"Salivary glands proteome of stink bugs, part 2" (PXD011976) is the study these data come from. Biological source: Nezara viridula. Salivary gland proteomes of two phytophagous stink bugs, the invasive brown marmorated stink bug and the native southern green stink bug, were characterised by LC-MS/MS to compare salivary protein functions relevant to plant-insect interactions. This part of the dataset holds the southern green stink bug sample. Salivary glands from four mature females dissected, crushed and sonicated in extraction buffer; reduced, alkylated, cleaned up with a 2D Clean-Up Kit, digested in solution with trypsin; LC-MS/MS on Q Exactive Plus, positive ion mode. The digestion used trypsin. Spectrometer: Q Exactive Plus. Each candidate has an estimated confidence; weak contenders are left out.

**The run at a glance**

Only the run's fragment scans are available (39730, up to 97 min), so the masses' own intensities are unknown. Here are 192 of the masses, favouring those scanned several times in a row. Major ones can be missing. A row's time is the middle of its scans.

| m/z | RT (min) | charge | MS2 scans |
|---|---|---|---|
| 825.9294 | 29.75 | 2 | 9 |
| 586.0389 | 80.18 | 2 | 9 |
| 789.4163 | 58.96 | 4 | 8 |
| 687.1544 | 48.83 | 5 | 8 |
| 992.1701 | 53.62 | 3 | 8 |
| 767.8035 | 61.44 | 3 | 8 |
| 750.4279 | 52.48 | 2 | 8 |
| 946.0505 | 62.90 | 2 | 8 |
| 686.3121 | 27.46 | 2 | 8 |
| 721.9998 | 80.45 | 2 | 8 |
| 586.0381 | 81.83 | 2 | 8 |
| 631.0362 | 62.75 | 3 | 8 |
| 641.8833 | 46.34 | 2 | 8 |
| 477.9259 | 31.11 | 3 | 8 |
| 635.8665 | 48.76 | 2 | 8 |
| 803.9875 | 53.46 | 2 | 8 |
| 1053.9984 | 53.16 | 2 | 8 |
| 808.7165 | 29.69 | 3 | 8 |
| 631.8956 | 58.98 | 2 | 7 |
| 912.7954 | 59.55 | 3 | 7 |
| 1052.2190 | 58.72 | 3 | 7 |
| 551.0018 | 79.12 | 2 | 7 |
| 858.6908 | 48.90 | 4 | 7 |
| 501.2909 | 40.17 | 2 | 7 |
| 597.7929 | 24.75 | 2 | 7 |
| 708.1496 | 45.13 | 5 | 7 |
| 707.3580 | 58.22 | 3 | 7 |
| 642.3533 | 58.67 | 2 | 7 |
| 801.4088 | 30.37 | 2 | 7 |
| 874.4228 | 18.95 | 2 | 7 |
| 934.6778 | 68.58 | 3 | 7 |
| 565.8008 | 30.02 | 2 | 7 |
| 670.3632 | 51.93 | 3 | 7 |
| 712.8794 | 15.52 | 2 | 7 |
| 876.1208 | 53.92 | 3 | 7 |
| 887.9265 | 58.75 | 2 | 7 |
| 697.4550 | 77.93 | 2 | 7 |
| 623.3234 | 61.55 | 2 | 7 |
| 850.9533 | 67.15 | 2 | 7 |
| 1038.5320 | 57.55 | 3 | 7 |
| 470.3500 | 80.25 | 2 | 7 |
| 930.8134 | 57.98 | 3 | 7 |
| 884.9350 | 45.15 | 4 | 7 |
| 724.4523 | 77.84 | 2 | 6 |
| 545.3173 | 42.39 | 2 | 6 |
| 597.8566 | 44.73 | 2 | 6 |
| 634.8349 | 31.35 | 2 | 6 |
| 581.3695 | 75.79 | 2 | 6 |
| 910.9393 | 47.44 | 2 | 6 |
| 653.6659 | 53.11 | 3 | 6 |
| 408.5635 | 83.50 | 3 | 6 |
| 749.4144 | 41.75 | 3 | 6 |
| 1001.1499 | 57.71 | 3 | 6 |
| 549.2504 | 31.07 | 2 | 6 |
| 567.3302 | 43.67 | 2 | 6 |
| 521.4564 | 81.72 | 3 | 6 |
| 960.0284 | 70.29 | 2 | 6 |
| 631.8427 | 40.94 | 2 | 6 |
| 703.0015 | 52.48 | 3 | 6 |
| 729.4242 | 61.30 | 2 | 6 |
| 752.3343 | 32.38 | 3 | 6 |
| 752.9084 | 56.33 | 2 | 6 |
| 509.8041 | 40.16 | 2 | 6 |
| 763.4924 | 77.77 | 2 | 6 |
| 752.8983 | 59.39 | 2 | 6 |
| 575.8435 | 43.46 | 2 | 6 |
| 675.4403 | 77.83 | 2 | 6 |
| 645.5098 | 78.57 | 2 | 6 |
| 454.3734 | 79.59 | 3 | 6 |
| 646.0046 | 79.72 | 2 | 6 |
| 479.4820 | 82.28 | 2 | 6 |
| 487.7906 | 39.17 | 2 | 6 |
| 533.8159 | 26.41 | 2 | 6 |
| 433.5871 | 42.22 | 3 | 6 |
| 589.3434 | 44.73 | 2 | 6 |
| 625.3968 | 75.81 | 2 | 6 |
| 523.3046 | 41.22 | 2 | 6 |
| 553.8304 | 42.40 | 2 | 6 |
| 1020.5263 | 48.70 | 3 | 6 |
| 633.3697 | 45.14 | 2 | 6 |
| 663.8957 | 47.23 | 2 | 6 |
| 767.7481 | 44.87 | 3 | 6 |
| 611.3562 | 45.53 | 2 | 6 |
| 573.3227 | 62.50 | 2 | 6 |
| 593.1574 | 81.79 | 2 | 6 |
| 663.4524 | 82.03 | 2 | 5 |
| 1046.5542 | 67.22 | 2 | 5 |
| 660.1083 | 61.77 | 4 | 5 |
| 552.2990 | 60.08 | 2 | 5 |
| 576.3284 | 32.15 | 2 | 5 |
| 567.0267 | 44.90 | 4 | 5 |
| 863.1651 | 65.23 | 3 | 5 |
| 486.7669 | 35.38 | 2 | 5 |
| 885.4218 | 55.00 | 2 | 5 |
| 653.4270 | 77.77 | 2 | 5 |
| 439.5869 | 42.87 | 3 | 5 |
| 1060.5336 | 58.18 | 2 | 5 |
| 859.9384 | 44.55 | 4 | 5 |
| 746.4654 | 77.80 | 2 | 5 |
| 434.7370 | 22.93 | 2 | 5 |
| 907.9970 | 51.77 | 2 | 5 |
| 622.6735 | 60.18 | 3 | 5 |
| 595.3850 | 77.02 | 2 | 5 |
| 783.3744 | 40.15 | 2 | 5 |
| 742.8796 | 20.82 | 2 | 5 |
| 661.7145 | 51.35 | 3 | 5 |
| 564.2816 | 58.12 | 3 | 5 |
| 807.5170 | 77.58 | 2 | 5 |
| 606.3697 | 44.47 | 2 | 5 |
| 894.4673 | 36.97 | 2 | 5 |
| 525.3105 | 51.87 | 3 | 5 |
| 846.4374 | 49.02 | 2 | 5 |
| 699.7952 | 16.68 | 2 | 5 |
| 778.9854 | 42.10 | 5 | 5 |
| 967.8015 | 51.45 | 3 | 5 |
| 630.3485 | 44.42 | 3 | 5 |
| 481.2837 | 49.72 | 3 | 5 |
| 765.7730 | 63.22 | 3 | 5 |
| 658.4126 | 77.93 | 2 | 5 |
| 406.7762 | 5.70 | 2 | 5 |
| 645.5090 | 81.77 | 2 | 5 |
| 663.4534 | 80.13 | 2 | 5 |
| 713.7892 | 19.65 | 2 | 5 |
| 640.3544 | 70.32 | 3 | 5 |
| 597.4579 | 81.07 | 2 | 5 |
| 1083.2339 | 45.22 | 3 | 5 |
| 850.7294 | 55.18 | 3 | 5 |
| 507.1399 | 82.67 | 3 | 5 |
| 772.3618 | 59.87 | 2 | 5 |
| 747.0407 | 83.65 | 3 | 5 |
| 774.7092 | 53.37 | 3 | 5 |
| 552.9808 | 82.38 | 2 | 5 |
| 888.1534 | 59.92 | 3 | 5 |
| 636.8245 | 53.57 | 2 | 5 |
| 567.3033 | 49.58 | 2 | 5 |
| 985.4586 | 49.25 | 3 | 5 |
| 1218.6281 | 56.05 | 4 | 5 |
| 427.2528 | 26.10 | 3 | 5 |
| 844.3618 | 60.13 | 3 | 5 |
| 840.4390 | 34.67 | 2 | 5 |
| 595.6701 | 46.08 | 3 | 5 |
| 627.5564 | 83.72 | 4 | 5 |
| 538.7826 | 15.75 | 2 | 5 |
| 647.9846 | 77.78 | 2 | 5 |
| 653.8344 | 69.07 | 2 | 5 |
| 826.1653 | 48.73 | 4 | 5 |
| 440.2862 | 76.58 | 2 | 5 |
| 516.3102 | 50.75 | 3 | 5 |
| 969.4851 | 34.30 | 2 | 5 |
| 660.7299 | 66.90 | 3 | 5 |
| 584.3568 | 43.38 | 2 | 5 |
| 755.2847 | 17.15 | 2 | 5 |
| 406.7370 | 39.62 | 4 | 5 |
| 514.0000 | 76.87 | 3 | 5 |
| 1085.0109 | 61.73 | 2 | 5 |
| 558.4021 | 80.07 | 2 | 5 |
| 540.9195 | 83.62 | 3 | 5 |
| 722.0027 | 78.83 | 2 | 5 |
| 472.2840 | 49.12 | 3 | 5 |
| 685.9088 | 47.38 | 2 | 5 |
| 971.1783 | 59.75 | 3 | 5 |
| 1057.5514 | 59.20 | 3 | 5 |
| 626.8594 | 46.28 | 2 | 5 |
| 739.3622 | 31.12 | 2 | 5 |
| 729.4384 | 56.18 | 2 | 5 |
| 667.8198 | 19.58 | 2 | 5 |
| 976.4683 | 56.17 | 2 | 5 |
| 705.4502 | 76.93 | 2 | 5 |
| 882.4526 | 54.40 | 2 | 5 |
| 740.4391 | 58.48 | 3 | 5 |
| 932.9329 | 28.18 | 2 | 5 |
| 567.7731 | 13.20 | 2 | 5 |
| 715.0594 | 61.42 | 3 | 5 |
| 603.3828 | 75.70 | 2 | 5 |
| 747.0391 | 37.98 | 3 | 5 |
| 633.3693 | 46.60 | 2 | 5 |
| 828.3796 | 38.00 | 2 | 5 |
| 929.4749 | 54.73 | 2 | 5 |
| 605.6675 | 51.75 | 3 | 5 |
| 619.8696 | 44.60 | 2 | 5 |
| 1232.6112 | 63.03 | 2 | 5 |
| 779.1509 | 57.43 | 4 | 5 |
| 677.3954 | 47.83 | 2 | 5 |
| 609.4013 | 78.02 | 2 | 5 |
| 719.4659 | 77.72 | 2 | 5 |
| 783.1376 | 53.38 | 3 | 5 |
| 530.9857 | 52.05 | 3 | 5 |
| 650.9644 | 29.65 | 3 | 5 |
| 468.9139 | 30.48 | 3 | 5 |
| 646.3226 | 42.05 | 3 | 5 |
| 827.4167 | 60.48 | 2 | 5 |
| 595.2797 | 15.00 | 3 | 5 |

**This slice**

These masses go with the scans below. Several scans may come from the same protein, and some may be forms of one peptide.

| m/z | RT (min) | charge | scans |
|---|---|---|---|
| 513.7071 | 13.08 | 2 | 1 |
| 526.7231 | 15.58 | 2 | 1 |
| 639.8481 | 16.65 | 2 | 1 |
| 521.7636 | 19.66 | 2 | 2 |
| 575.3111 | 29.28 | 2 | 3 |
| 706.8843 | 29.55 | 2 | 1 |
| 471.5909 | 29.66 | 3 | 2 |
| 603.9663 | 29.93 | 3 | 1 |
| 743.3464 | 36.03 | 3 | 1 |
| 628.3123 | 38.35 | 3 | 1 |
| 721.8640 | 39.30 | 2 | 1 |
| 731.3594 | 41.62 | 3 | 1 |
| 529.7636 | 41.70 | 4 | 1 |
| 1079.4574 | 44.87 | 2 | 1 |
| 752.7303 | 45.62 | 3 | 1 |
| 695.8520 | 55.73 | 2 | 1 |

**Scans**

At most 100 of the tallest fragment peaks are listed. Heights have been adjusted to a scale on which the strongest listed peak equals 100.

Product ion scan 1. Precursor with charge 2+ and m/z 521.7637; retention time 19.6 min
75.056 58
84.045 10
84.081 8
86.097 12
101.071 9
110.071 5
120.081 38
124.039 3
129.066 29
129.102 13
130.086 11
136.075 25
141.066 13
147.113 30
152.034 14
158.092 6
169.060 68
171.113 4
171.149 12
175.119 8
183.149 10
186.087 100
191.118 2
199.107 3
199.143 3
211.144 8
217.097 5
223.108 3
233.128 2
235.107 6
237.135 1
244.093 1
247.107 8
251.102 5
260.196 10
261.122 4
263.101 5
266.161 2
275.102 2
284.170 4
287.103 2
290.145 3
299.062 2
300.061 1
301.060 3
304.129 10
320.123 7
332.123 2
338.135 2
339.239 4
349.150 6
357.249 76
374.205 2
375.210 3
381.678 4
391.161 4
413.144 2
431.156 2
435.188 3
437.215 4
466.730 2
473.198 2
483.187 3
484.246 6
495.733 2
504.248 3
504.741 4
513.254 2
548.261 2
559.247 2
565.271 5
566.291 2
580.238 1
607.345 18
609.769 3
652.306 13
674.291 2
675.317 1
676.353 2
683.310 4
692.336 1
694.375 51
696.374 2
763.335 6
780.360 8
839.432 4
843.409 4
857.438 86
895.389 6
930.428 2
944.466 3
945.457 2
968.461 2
Interpreted peaks: 147.113: y(1); 260.196: y(2); 357.249: y(3); 607.345: y(5); 694.375: y(6); 857.438: y(7); 186.087: b(2); 349.150: b(3); 129.102: y(1)-H2O; 130.086: y(1)-NH3; 339.239: y(3)-H2O; 839.432: y(7)-H2O; 484.246: y(8)-H2O(2+); 169.060: b(2)-NH3; 332.123: b(3)-NH3; 158.092: a(2); 513.254: precursor-NH3(2+); 183.149: internal PI-CO; 211.144: internal PI; 223.108: internal YS-CO; 233.128: internal YP-CO; 251.102: internal YS; 261.122: internal YP; 320.123: internal YSS-H2O; 338.135: internal YSS; 374.205: internal YPI; 435.188: internal SSYP; 84.045: immonium Q-NH3; 84.081: immonium K-NH3; 86.097: immonium L/I; 101.071: immonium Q; 136.075: immonium Y
Peptide: GQYSSYPIK 0.99

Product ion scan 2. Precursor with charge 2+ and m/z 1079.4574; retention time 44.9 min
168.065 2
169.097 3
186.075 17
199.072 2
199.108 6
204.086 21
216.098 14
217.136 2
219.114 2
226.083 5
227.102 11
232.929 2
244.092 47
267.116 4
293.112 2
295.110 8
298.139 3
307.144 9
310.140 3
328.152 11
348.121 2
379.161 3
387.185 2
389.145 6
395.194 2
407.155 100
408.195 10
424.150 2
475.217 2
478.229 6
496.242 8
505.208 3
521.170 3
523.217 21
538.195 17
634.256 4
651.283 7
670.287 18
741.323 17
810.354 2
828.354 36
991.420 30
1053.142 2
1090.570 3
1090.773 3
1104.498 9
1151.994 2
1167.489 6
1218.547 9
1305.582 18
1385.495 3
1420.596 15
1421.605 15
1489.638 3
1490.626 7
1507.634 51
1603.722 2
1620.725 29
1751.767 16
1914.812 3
Interpreted peaks: 307.144: y(2); 408.195: y(3); 523.217: y(4); 670.287: y(5); 741.323: y(6); 828.354: y(7); 991.420: y(8); 1104.498: y(9); 1218.547: y(10); 1305.582: y(11); 1420.596: y(12); 1507.634: y(13); 1620.725: y(14); 1751.767: y(15); 1914.812: y(16); 244.092: b(2); 407.155: b(3); 538.195: b(4); 651.283: b(5); 1167.489: b(10); 505.208: y(4)-H2O; 810.354: y(7)-H2O; 1489.638: y(13)-H2O; 1490.626: y(13)-NH3; 226.083: b(2)-H2O; 389.145: b(3)-H2O; 521.170: b(4)-NH3; 634.256: b(5)-NH3; 216.098: a(2); 379.161: a(3); 219.114: internal AF; 267.116: internal YM-CO; 293.112: internal EY; 295.110: internal YM; 424.150: internal EYM; 478.229: internal SNLY; 1421.605: y(12) M+1
Peptide: NEYMLSDSNLYSAFDTC[+57.0215]K 0.99

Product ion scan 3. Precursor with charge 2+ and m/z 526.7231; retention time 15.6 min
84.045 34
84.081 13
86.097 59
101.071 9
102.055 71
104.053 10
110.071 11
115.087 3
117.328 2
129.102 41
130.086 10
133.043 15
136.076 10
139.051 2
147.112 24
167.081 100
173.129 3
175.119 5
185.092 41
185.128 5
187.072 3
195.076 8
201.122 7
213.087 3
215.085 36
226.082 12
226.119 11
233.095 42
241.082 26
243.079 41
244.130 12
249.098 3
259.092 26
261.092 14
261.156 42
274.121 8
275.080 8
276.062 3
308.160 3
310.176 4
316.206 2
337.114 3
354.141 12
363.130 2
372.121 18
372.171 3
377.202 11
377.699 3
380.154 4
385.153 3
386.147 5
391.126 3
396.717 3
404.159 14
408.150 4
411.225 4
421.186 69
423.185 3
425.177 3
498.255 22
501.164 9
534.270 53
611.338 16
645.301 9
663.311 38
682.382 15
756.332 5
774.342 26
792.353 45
Interpreted peaks: 147.112: y(1); 261.156: y(2); 421.186: y(3); 534.270: y(4); 663.311: y(5); 792.353: y(6); 261.092: b(2); 129.102: y(1)-H2O; 130.086: y(1)-NH3; 244.130: y(2)-NH3; 404.159: y(3)-NH3; 645.301: y(5)-H2O; 774.342: y(6)-H2O; 243.079: b(2)-H2O; 372.121: b(3)-H2O; 501.164: b(4)-H2O; 102.055: a(1); 233.095: a(2); 241.082: internal EE-H2O; 259.092: internal EE; 274.121: internal LC[+57.0215]; 275.080: internal C[+57.0215]N; 84.045: immonium E-H2O; 84.081: immonium K-NH3; 86.097: immonium L/I; 104.053: immonium M; 133.043: immonium C(cam)
Peptide: EMEELC[+57.0215]NK 0.99

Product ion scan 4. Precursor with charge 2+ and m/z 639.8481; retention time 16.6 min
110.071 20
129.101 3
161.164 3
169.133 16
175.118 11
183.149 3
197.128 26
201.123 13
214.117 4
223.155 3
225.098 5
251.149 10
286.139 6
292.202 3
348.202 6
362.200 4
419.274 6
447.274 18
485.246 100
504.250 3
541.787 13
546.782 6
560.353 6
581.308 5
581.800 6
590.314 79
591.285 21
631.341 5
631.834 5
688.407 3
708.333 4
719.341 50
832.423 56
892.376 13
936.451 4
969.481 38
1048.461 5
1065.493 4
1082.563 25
Interpreted peaks: 175.118: y(1); 504.250: y(4); 591.285: y(5); 719.341: y(6); 832.423: y(7); 969.481: y(8); 485.246: y(8)(2+); 1082.563: y(9); 541.787: y(9)(2+); 590.314: y(10)(2+); 197.128: b(2); 447.274: b(4); 560.353: b(5); 688.407: b(6); 581.308: y(10)-H2O(2+); 581.800: y(10)-NH3(2+); 292.202: b(3)-H2O; 169.133: a(2); 419.274: a(4); 223.155: internal IH-CO; 251.149: internal IH; 348.202: internal PIH; 110.071: immonium H
Peptide: VPIHLQSSQNR 0.99

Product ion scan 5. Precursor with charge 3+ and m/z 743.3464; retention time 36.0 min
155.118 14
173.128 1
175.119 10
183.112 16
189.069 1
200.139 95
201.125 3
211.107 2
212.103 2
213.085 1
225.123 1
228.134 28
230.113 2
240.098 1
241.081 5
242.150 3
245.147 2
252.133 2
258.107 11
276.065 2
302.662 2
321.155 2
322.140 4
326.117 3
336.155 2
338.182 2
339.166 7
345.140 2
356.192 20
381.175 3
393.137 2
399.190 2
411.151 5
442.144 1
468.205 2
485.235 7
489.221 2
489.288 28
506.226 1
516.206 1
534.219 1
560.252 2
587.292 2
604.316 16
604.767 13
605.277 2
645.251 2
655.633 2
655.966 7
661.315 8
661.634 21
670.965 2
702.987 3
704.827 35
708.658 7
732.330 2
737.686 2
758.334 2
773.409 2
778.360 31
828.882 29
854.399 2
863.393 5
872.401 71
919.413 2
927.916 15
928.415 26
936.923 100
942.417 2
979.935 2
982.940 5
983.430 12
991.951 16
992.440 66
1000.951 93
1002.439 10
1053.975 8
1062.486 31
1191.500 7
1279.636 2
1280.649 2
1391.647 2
Interpreted peaks: 175.119: y(1); 489.288: y(4); 245.147: y(4)(2+); 604.316: y(5); 302.662: y(5)(2+); 604.767: y(10)(2+); 661.315: y(11)(2+); 704.827: y(12)(2+); 778.360: y(13)(2+); 828.882: y(14)(2+); 872.401: y(15)(2+); 936.923: y(16)(2+); 1000.951: y(17)(2+); 228.134: b(2); 356.192: b(3); 485.235: b(4); 587.292: y(5)-NH3; 1191.500: y(10)-NH3; 863.393: y(15)-H2O(2+); 927.916: y(16)-H2O(2+); 928.415: y(16)-NH3(2+); 991.951: y(17)-H2O(2+); 992.440: y(17)-NH3(2+); 211.107: b(2)-NH3; 338.182: b(3)-H2O; 339.166: b(3)-NH3; 468.205: b(4)-NH3; 200.139: a(2); 173.128: internal SI-CO; 183.112: internal SI-H2O; 201.125: internal SI; 230.113: internal QE-CO; 240.098: internal QE-H2O; 242.150: internal LQ; 258.107: internal QE; 336.155: internal STF; 345.140: internal QES
Peptide: NLQESTFSISC[+57.0215]ELDDTGRR 0.99

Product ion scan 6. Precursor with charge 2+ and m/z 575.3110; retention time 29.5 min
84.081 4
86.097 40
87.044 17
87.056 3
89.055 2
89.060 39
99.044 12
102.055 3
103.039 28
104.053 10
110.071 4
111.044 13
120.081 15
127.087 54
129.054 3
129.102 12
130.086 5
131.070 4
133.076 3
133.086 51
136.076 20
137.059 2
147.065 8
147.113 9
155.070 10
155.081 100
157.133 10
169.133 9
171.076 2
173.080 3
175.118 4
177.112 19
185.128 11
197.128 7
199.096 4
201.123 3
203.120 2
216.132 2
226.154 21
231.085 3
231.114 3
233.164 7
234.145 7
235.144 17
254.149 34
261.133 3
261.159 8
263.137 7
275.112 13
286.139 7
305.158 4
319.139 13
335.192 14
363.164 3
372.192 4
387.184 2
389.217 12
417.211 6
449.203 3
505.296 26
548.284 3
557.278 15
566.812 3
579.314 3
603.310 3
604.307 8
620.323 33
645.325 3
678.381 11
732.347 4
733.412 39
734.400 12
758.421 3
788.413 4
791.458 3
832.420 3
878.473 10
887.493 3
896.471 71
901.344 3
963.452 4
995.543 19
Interpreted peaks: 147.113: y(1); 234.145: y(2); 335.192: y(3); 505.296: y(5); 620.323: y(6); 733.412: y(7); 896.471: y(8); 995.543: y(9); 155.081: b(2); 254.149: b(3); 417.211: b(4); 645.325: b(6); 129.102: y(1)-H2O; 130.086: y(1)-NH3; 216.132: y(2)-H2O; 127.087: a(2); 226.154: a(3); 389.217: a(4); 169.133: internal PV-CO; 197.128: internal PV; 235.144: internal VY-CO; 263.137: internal VY; 286.139: internal IDG; 387.184: internal DGLT; 449.203: internal YIDG; 84.081: immonium K-NH3; 86.097: immonium L/I; 136.076: immonium Y
Peptide: GPVYIDGLTSK 0.99

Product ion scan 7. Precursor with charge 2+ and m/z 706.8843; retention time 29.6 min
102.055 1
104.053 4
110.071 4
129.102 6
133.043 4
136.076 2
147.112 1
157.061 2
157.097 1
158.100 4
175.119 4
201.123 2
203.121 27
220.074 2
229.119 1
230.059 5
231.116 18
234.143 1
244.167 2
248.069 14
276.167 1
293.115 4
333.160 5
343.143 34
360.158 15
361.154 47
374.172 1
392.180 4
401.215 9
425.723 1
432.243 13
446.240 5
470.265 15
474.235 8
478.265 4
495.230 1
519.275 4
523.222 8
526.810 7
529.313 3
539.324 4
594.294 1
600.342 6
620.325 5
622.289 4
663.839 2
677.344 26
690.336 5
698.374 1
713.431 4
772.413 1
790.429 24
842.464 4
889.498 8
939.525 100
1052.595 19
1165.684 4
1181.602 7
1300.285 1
Interpreted peaks: 175.119: y(1); 401.215: y(3); 529.313: y(4); 600.342: y(5); 713.431: y(6); 842.464: y(7); 939.525: y(8); 470.265: y(8)(2+); 1052.595: y(9); 526.810: y(9)(2+); 1165.684: y(10); 248.069: b(2); 361.154: b(3); 474.235: b(4); 230.059: b(2)-H2O; 343.143: b(3)-H2O; 133.043: a(1); 220.074: a(2); 333.160: a(3); 446.240: a(4); 698.374: precursor-NH3(2+); 201.123: internal SI; 102.055: immonium E
Peptide: C[+57.0215]SILPEIAKPER 0.99

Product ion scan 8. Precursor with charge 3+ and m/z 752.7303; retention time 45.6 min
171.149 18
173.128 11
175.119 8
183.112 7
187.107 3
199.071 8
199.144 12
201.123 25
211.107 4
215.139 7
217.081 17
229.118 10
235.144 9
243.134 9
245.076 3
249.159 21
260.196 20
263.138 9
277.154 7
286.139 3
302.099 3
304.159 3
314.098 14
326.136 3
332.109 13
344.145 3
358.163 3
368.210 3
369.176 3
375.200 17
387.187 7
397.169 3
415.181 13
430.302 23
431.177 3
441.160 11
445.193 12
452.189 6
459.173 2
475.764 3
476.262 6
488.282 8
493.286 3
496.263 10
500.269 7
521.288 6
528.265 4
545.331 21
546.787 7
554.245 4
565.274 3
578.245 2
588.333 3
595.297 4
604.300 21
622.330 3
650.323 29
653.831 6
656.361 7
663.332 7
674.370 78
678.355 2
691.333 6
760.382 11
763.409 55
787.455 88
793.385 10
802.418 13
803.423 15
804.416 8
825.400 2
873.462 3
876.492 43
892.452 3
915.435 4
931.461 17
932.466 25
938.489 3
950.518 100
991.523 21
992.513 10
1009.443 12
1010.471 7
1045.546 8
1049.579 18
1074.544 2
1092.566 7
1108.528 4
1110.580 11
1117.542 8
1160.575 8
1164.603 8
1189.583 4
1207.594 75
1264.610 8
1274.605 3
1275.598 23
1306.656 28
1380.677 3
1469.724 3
Interpreted peaks: 260.196: y(2); 430.302: y(4); 545.331: y(5); 674.370: y(6); 787.455: y(7); 950.518: y(8); 475.764: y(8)(2+); 1049.579: y(9); 1164.603: y(10); 1380.677: y(12); 199.144: b(2); 650.323: b(6); 763.409: b(7); 876.492: b(8); 991.523: b(9); 496.263: b(9)(2+); 1092.566: b(10); 546.787: b(10)(2+); 1207.594: b(11); 604.300: b(11)(2+); 1306.656: b(12); 653.831: b(12)(2+); 1469.724: b(13); 656.361: y(6)-H2O; 1189.583: b(11)-H2O; 595.297: b(11)-H2O(2+); 171.149: a(2); 622.330: a(6); 199.071: internal DT-H2O; 215.139: internal EI-CO; 217.081: internal DT; 235.144: internal VY-CO; 243.134: internal EI; 245.076: internal ED; 249.159: internal YI-CO; 263.138: internal VY; 277.154: internal YI; 286.139: internal DGI; 302.099: internal EDG; 314.098: internal DTD-H2O; 332.109: internal DTD; 358.163: internal IED; 415.181: internal IEDG; 431.177: internal DTDV; 445.193: internal IDTD; 452.189: internal NAHE
Peptide: VVNAHEIIDTDVYIEDGIIK 0.99
Further peaks fit a co-eluting peptide: EVDDLEQWIAER/2 at m/z 751.86, with 175.119: y(1); 229.118: b(2); 304.159: y(2); 344.145: b(3); 375.200: y(3); 459.173: b(4); 488.282: y(4); 802.418: y(6); 931.461: y(7); 1274.605: y(10)

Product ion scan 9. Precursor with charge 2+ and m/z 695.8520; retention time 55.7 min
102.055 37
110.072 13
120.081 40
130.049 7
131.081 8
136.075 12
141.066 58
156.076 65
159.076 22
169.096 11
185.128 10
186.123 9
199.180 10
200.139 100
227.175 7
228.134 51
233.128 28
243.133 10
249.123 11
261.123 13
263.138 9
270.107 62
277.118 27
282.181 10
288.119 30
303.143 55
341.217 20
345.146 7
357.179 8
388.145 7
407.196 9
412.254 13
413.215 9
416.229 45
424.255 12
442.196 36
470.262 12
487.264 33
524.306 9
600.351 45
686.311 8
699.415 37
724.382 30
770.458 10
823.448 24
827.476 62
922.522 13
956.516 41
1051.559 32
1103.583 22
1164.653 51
Interpreted peaks: 156.076: y(1); 303.143: y(2); 416.229: y(3); 487.264: y(4); 600.351: y(5); 699.415: y(6); 770.458: y(7); 827.476: y(8); 956.516: y(9); 1103.583: y(10); 159.076: b(2); 288.119: b(3); 141.066: b(2)-H2O; 270.107: b(3)-H2O; 131.081: a(2); 185.128: internal IA; 228.134: internal GAV; 249.123: internal EF-CO; 277.118: internal EF; 341.217: internal GAVI; 357.179: internal EGAV; 102.055: immonium E; 110.072: immonium H; 120.081: immonium F
Peptide: GTEFEGAVIALFH 0.99

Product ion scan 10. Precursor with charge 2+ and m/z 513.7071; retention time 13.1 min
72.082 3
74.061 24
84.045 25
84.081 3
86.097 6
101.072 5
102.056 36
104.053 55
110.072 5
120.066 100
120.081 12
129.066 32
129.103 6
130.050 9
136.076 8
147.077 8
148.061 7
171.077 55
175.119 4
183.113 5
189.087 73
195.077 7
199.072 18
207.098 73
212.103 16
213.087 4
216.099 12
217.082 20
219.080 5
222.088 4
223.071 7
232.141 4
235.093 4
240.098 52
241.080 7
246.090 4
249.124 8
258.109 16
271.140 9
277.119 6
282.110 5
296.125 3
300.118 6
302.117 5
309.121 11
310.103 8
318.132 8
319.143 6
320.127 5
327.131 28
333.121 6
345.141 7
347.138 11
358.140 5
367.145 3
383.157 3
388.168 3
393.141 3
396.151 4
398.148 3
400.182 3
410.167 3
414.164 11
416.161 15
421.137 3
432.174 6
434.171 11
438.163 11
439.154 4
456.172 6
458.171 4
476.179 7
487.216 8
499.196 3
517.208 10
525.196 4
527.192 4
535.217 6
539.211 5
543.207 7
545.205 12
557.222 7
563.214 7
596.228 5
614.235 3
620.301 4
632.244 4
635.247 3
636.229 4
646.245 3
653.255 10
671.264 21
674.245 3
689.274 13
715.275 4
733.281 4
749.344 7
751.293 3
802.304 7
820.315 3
Interpreted peaks: 120.066: y(1); 207.098: y(2); 258.109: b(2); 345.141: b(3); 689.274: b(7); 820.315: b(8); 189.087: y(2)-H2O; 320.127: y(3)-H2O; 434.171: y(5)-H2O; 535.217: y(6)-H2O; 751.293: y(8)-H2O; 240.098: b(2)-H2O; 241.080: b(2)-NH3; 327.131: b(3)-H2O; 456.172: b(4)-H2O; 557.222: b(5)-H2O; 671.264: b(7)-H2O; 802.304: b(8)-H2O; 102.056: a(1); 199.072: internal SE-H2O; 216.099: internal QS; 217.082: internal SE; 219.080: internal MS; 246.090: internal GGM; 300.118: internal SET-H2O; 318.132: internal SET; 333.121: internal GGMS; 347.138: internal TGGM; 74.061: immonium T; 84.045: immonium E-H2O; 101.072: immonium Q; 104.053: immonium M
Peptide: EQSETGGMST 0.99

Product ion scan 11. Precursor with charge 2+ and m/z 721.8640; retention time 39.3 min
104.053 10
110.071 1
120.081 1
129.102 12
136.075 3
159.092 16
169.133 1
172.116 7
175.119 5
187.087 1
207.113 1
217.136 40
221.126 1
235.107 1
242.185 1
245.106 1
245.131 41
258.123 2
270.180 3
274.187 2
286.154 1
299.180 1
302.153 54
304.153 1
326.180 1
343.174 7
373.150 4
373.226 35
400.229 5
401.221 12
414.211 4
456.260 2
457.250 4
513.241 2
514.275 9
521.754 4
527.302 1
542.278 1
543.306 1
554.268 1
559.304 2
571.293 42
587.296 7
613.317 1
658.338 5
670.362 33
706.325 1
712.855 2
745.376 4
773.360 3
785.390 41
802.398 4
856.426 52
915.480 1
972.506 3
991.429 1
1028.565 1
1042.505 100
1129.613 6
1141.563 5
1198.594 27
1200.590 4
Interpreted peaks: 175.119: y(1); 400.229: y(4); 457.250: y(5); 514.275: y(6); 571.293: y(7); 286.154: y(7)(2+); 670.362: y(8); 785.390: y(9); 856.426: y(10); 1042.505: y(11); 521.754: y(11)(2+); 1141.563: y(12); 1198.594: y(13); 245.131: b(2); 302.153: b(3); 401.221: b(4); 587.296: b(5); 658.338: b(6); 773.360: b(7); 326.180: y(3)-NH3; 554.268: y(7)-NH3; 513.241: y(11)-NH3(2+); 217.136: a(2); 373.226: a(4); 559.304: a(5); 712.855: precursor-H2O(2+); 258.123: internal WA; 270.180: internal LGV; 343.174: internal GVW; 373.150: internal WAD; 414.211: internal GVWA; 456.260: internal LGVW; 104.053: immonium M; 159.092: immonium W
Peptide: MLGVWADVGGGGPAR 0.99

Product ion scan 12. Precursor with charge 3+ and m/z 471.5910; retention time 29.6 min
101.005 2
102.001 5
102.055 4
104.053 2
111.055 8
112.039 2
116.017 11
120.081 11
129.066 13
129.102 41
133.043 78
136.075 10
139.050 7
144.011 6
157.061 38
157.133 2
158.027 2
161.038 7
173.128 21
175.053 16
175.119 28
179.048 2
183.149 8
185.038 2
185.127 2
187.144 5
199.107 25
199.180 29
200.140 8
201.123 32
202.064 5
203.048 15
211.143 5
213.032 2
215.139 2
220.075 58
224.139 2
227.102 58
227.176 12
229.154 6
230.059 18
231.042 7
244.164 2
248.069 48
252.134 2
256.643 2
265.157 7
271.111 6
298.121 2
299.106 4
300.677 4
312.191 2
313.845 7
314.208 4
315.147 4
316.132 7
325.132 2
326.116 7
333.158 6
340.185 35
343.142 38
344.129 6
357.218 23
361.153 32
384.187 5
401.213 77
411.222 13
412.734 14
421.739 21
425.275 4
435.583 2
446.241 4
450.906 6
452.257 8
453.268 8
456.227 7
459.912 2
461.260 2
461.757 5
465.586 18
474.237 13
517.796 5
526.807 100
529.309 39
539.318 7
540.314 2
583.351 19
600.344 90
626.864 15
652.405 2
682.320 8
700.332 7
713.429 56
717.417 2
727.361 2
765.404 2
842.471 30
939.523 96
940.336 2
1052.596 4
Same neutral mass as scan 7, at another charge and at about the same time. Recurring here: that scan's y(1), y(3), y(4), y(5), y(6), y(7), y(8) and y(9)(2+).
Interpreted peaks: 175.119: y(1); 401.213: y(3); 529.309: y(4); 265.157: y(4)(2+); 600.344: y(5); 300.677: y(5)(2+); 713.429: y(6); 357.218: y(6)(2+); 842.471: y(7); 421.739: y(7)(2+); 939.523: y(8); 526.807: y(9)(2+); 583.351: y(10)(2+); 626.864: y(11)(2+); 248.069: b(2); 361.153: b(3); 474.237: b(4); 700.332: b(6); 384.187: y(3)-NH3; 256.643: y(4)-NH3(2+); 412.734: y(7)-H2O(2+); 461.260: y(8)-H2O(2+); 461.757: y(8)-NH3(2+); 230.059: b(2)-H2O; 343.142: b(3)-H2O; 456.227: b(4)-H2O; 682.320: b(6)-H2O; 133.043: a(1); 220.075: a(2); 333.158: a(3); 446.241: a(4); 465.586: precursor-H2O(3+); 157.133: internal IA-CO; 173.128: internal SI-CO; 183.149: internal LP-CO; 185.127: internal IA; 199.107: internal PE-CO; 199.180: internal IL-CO; 200.140: internal AK; 201.123: internal SI; 211.143: internal LP; 227.102: internal PE; 227.176: internal IL; 314.208: internal SIL; 340.185: internal LPE; 411.222: internal PEIA; 453.268: internal ILPE; 539.318: internal PEIAK; 102.055: immonium E
Peptide: C[+57.0215]SILPEIAKPER 0.99

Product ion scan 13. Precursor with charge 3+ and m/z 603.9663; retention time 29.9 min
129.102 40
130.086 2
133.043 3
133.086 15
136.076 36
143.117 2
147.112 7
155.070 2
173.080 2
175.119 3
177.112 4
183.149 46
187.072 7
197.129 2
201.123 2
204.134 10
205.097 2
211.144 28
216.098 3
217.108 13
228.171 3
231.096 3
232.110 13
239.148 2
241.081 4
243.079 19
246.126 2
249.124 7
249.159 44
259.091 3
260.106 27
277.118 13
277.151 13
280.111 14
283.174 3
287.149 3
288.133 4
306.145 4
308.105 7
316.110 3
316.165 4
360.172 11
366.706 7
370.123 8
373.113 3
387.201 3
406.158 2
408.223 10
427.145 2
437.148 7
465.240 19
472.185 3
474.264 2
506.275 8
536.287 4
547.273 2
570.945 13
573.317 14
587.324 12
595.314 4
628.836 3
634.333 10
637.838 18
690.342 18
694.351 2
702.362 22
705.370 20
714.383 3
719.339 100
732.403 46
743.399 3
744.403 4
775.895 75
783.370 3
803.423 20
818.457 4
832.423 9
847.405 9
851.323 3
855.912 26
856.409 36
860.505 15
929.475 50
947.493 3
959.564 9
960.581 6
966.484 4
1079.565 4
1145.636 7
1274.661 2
Interpreted peaks: 147.112: y(1); 204.134: y(2); 408.223: y(4); 536.287: y(5); 732.403: y(7); 366.706: y(7)(2+); 860.505: y(8); 959.564: y(9); 1145.636: y(11); 573.317: y(11)(2+); 1274.661: y(12); 637.838: y(12)(2+); 702.362: y(13)(2+); 775.895: y(14)(2+); 855.912: y(15)(2+); 570.945: y(15)(3+); 260.106: b(2); 851.323: b(7); 129.102: y(1)-H2O; 130.086: y(1)-NH3; 628.836: y(12)-H2O(2+); 847.405: y(15)-NH3(2+); 232.110: a(2); 406.158: internal FEE; 437.148: internal C[+57.0215]FE; 133.043: immonium C(cam); 856.409: y(15)(2+) M+1
Peptide: VC[+57.0215]FEEGEVKPVQGFGK 0.99

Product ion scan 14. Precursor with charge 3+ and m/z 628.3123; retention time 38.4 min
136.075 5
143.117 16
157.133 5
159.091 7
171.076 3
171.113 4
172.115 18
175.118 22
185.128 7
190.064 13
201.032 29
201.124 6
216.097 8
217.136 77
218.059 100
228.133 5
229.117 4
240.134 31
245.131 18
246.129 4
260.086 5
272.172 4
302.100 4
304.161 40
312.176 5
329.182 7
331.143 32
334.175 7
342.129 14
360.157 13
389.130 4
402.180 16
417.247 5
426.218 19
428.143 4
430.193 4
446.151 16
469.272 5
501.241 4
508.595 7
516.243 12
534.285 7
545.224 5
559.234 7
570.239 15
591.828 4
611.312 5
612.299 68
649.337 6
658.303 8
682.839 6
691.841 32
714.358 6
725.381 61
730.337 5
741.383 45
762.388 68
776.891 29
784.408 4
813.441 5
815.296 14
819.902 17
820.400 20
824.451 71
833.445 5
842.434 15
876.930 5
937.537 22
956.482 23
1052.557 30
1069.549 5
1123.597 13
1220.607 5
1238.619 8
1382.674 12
Interpreted peaks: 175.118: y(1); 312.176: y(2); 426.218: y(3); 612.299: y(4); 725.381: y(5); 824.451: y(6); 937.537: y(7); 469.272: y(7)(2+); 1052.557: y(8); 1123.597: y(9); 1238.619: y(10); 1382.674: y(12); 691.841: y(12)(2+); 741.383: y(13)(2+); 776.891: y(14)(2+); 833.445: y(15)(2+); 218.059: b(2); 331.143: b(3); 402.180: b(4); 501.241: b(5); 1220.607: y(10)-H2O; 682.839: y(12)-H2O(2+); 190.064: a(2); 143.117: internal AV-CO; 157.133: internal IA-CO; 171.113: internal AV; 185.128: internal IA; 201.124: internal DI-CO; 228.133: internal AVG; 229.117: internal DI; 260.086: internal GSD; 302.100: internal DAD; 389.130: internal SDAD; 159.091: immonium W
Peptide: GC[+57.0215]IAVGSDADIVIWNHR 0.99

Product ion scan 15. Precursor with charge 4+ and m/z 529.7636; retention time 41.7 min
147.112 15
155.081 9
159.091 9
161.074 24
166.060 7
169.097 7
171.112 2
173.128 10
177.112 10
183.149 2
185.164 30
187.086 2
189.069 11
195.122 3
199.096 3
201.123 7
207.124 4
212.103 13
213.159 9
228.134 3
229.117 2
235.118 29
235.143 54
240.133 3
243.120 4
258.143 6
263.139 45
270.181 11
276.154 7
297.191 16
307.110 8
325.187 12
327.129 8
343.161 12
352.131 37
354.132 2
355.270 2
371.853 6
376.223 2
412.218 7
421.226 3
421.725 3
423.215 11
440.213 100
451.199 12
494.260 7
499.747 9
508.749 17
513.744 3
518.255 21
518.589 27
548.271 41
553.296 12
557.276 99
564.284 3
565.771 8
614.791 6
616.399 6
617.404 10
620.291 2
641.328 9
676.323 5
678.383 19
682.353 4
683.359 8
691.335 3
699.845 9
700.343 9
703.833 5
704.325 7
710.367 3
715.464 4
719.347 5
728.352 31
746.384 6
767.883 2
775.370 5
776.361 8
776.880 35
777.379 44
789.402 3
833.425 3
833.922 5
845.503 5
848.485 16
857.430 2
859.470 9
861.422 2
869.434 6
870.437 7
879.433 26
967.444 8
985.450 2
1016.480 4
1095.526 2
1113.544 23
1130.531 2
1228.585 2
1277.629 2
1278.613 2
Interpreted peaks: 147.112: y(1); 276.154: y(2); 494.260: y(4); 641.328: y(5); 879.433: y(7); 508.749: y(8)(2+); 1113.544: y(9); 557.276: y(9)(2+); 371.853: y(9)(3+); 614.791: y(10)(2+); 699.845: y(12)(2+); 728.352: y(13)(2+); 776.880: y(14)(2+); 518.255: y(14)(3+); 833.425: y(15)(2+); 189.069: b(2); 352.131: b(3); 451.199: b(4); 564.284: b(5); 258.143: y(2)-H2O; 861.422: y(7)-H2O; 499.747: y(8)-H2O(2+); 1095.526: y(9)-H2O; 548.271: y(9)-H2O(2+); 719.347: y(13)-H2O(2+); 700.343: b(7)-H2O; 161.074: a(2); 155.081: internal PG; 171.112: internal GI; 185.164: internal VL-CO; 201.123: internal ID-CO; 207.124: internal PH-CO; 212.103: internal PGG; 213.159: internal VL; 228.134: internal GGI; 229.117: internal ID; 235.118: internal PH; 235.143: internal YV-CO; 263.139: internal YV; 325.187: internal LPGG; 343.161: internal GGID; 376.223: internal YVL; 440.213: internal PGGID; 620.291: internal PHTHF; 518.589: y(14)(3+) M+1; 777.379: y(14)(2+) M+1; 833.922: y(15)(2+) M+1
Peptide: GMYVLPGGIDPHTHFAFEK 0.99

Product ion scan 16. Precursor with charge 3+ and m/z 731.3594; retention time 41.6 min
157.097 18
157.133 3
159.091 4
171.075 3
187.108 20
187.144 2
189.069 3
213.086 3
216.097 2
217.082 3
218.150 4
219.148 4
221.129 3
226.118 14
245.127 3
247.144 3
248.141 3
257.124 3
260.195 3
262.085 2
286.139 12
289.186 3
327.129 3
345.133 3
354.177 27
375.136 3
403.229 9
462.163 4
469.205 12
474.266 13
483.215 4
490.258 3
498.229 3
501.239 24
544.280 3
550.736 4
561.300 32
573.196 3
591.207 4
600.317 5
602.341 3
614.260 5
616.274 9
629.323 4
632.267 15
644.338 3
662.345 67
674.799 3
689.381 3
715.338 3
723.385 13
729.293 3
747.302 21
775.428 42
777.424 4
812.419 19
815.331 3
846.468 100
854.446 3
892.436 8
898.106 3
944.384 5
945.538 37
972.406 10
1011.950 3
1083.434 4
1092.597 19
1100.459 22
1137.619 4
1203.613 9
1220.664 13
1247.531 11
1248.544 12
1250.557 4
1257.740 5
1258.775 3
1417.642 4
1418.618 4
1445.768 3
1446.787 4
Interpreted peaks: 218.150: y(2); 289.186: y(3); 403.229: y(4); 474.266: y(5); 561.300: y(6); 662.345: y(7); 775.428: y(8); 846.468: y(9); 945.538: y(10); 1092.597: y(11); 1220.664: y(12); 1445.768: y(14); 723.385: y(14)(2+); 157.097: b(2); 286.139: b(3); 632.267: b(7); 747.302: b(8); 972.406: b(10); 1100.459: b(11); 1247.531: b(12); 1417.642: b(14); 544.280: y(6)-NH3; 644.338: y(7)-H2O; 483.215: b(6)-H2O; 614.260: b(7)-H2O; 729.293: b(8)-H2O; 1083.434: b(11)-NH3; 213.086: internal DP; 216.097: internal SGA; 217.082: internal ES; 219.148: internal FV-CO; 226.118: internal PQ; 247.144: internal FV; 257.124: internal QQ; 354.177: internal PQQ; 469.205: internal DPQQ; 600.317: internal PQQFV; 1248.544: b(12) M+1
Peptide: GVESGAMDPQQFVAITSANAAK 0.99

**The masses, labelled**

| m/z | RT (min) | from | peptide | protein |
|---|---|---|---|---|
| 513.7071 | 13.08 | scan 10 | EQSETGGMST | Translocon Sec61/SecY plug domain-containing protein (A0A9P0E6C2) |
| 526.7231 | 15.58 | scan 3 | EMEELC[+57.0215]NK | dihydropyrimidinase (A0A9P0EAR1) |
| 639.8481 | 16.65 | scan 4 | VPIHLQSSQNR | dihydropyrimidinase (A0A9P0EAR1) |
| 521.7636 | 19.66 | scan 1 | GQYSSYPIK | Translocon Sec61/SecY plug domain-containing protein (A0A9P0E6C2) |
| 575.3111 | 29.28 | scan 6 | GPVYIDGLTSK | dihydropyrimidinase (A0A9P0EAR1) |
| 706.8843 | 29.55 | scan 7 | C[+57.0215]SILPEIAKPER | Translocon Sec61/SecY plug domain-containing protein (A0A9P0E6C2) |
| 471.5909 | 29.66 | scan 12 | C[+57.0215]SILPEIAKPER | Translocon Sec61/SecY plug domain-containing protein (A0A9P0E6C2) |
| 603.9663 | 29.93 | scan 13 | VC[+57.0215]FEEGEVKPVQGFGK | dihydropyrimidinase (A0A9P0EAR1) |
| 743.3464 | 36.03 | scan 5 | NLQESTFSISC[+57.0215]ELDDTGRR | dihydropyrimidinase (A0A9P0EAR1) |
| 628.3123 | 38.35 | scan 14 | GC[+57.0215]IAVGSDADIVIWNHR | dihydropyrimidinase (A0A9P0EAR1) |
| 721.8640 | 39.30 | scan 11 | MLGVWADVGGGGPAR | Translocon Sec61/SecY plug domain-containing protein (A0A9P0E6C2) |
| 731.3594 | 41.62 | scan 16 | GVESGAMDPQQFVAITSANAAK | dihydropyrimidinase (A0A9P0EAR1) |
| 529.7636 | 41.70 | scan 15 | GMYVLPGGIDPHTHFAFEK | dihydropyrimidinase (A0A9P0EAR1) |
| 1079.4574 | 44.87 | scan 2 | NEYMLSDSNLYSAFDTC[+57.0215]K | dihydropyrimidinase (A0A9P0EAR1) |
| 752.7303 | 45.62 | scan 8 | VVNAHEIIDTDVYIEDGIIK | dihydropyrimidinase (A0A9P0EAR1) |
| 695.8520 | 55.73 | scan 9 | GTEFEGAVIALFH | Translocon Sec61/SecY plug domain-containing protein (A0A9P0E6C2) |

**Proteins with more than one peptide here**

- Scans 1, 7, 9, 10, 11 and 12: 5 peptides of Translocon Sec61/SecY plug domain-containing protein (NEZAVI_LOCUS1936, A0A9P0E6C2). These scans cover residues 13-24, 206-218, 274-282, 320-334 and 464-473 of its 476 residues.
- Scans 2, 3, 4, 5, 6, 8, 13, 14, 15 and 16: 10 peptides of dihydropyrimidinase (NEZAVI_LOCUS3907, A0A9P0EAR1). These scans cover residues 8-18, 26-45, 64-82, 153-160, 174-191, 250-260, 361-382, 391-407, 444-459 and 533-551 of its 569 residues.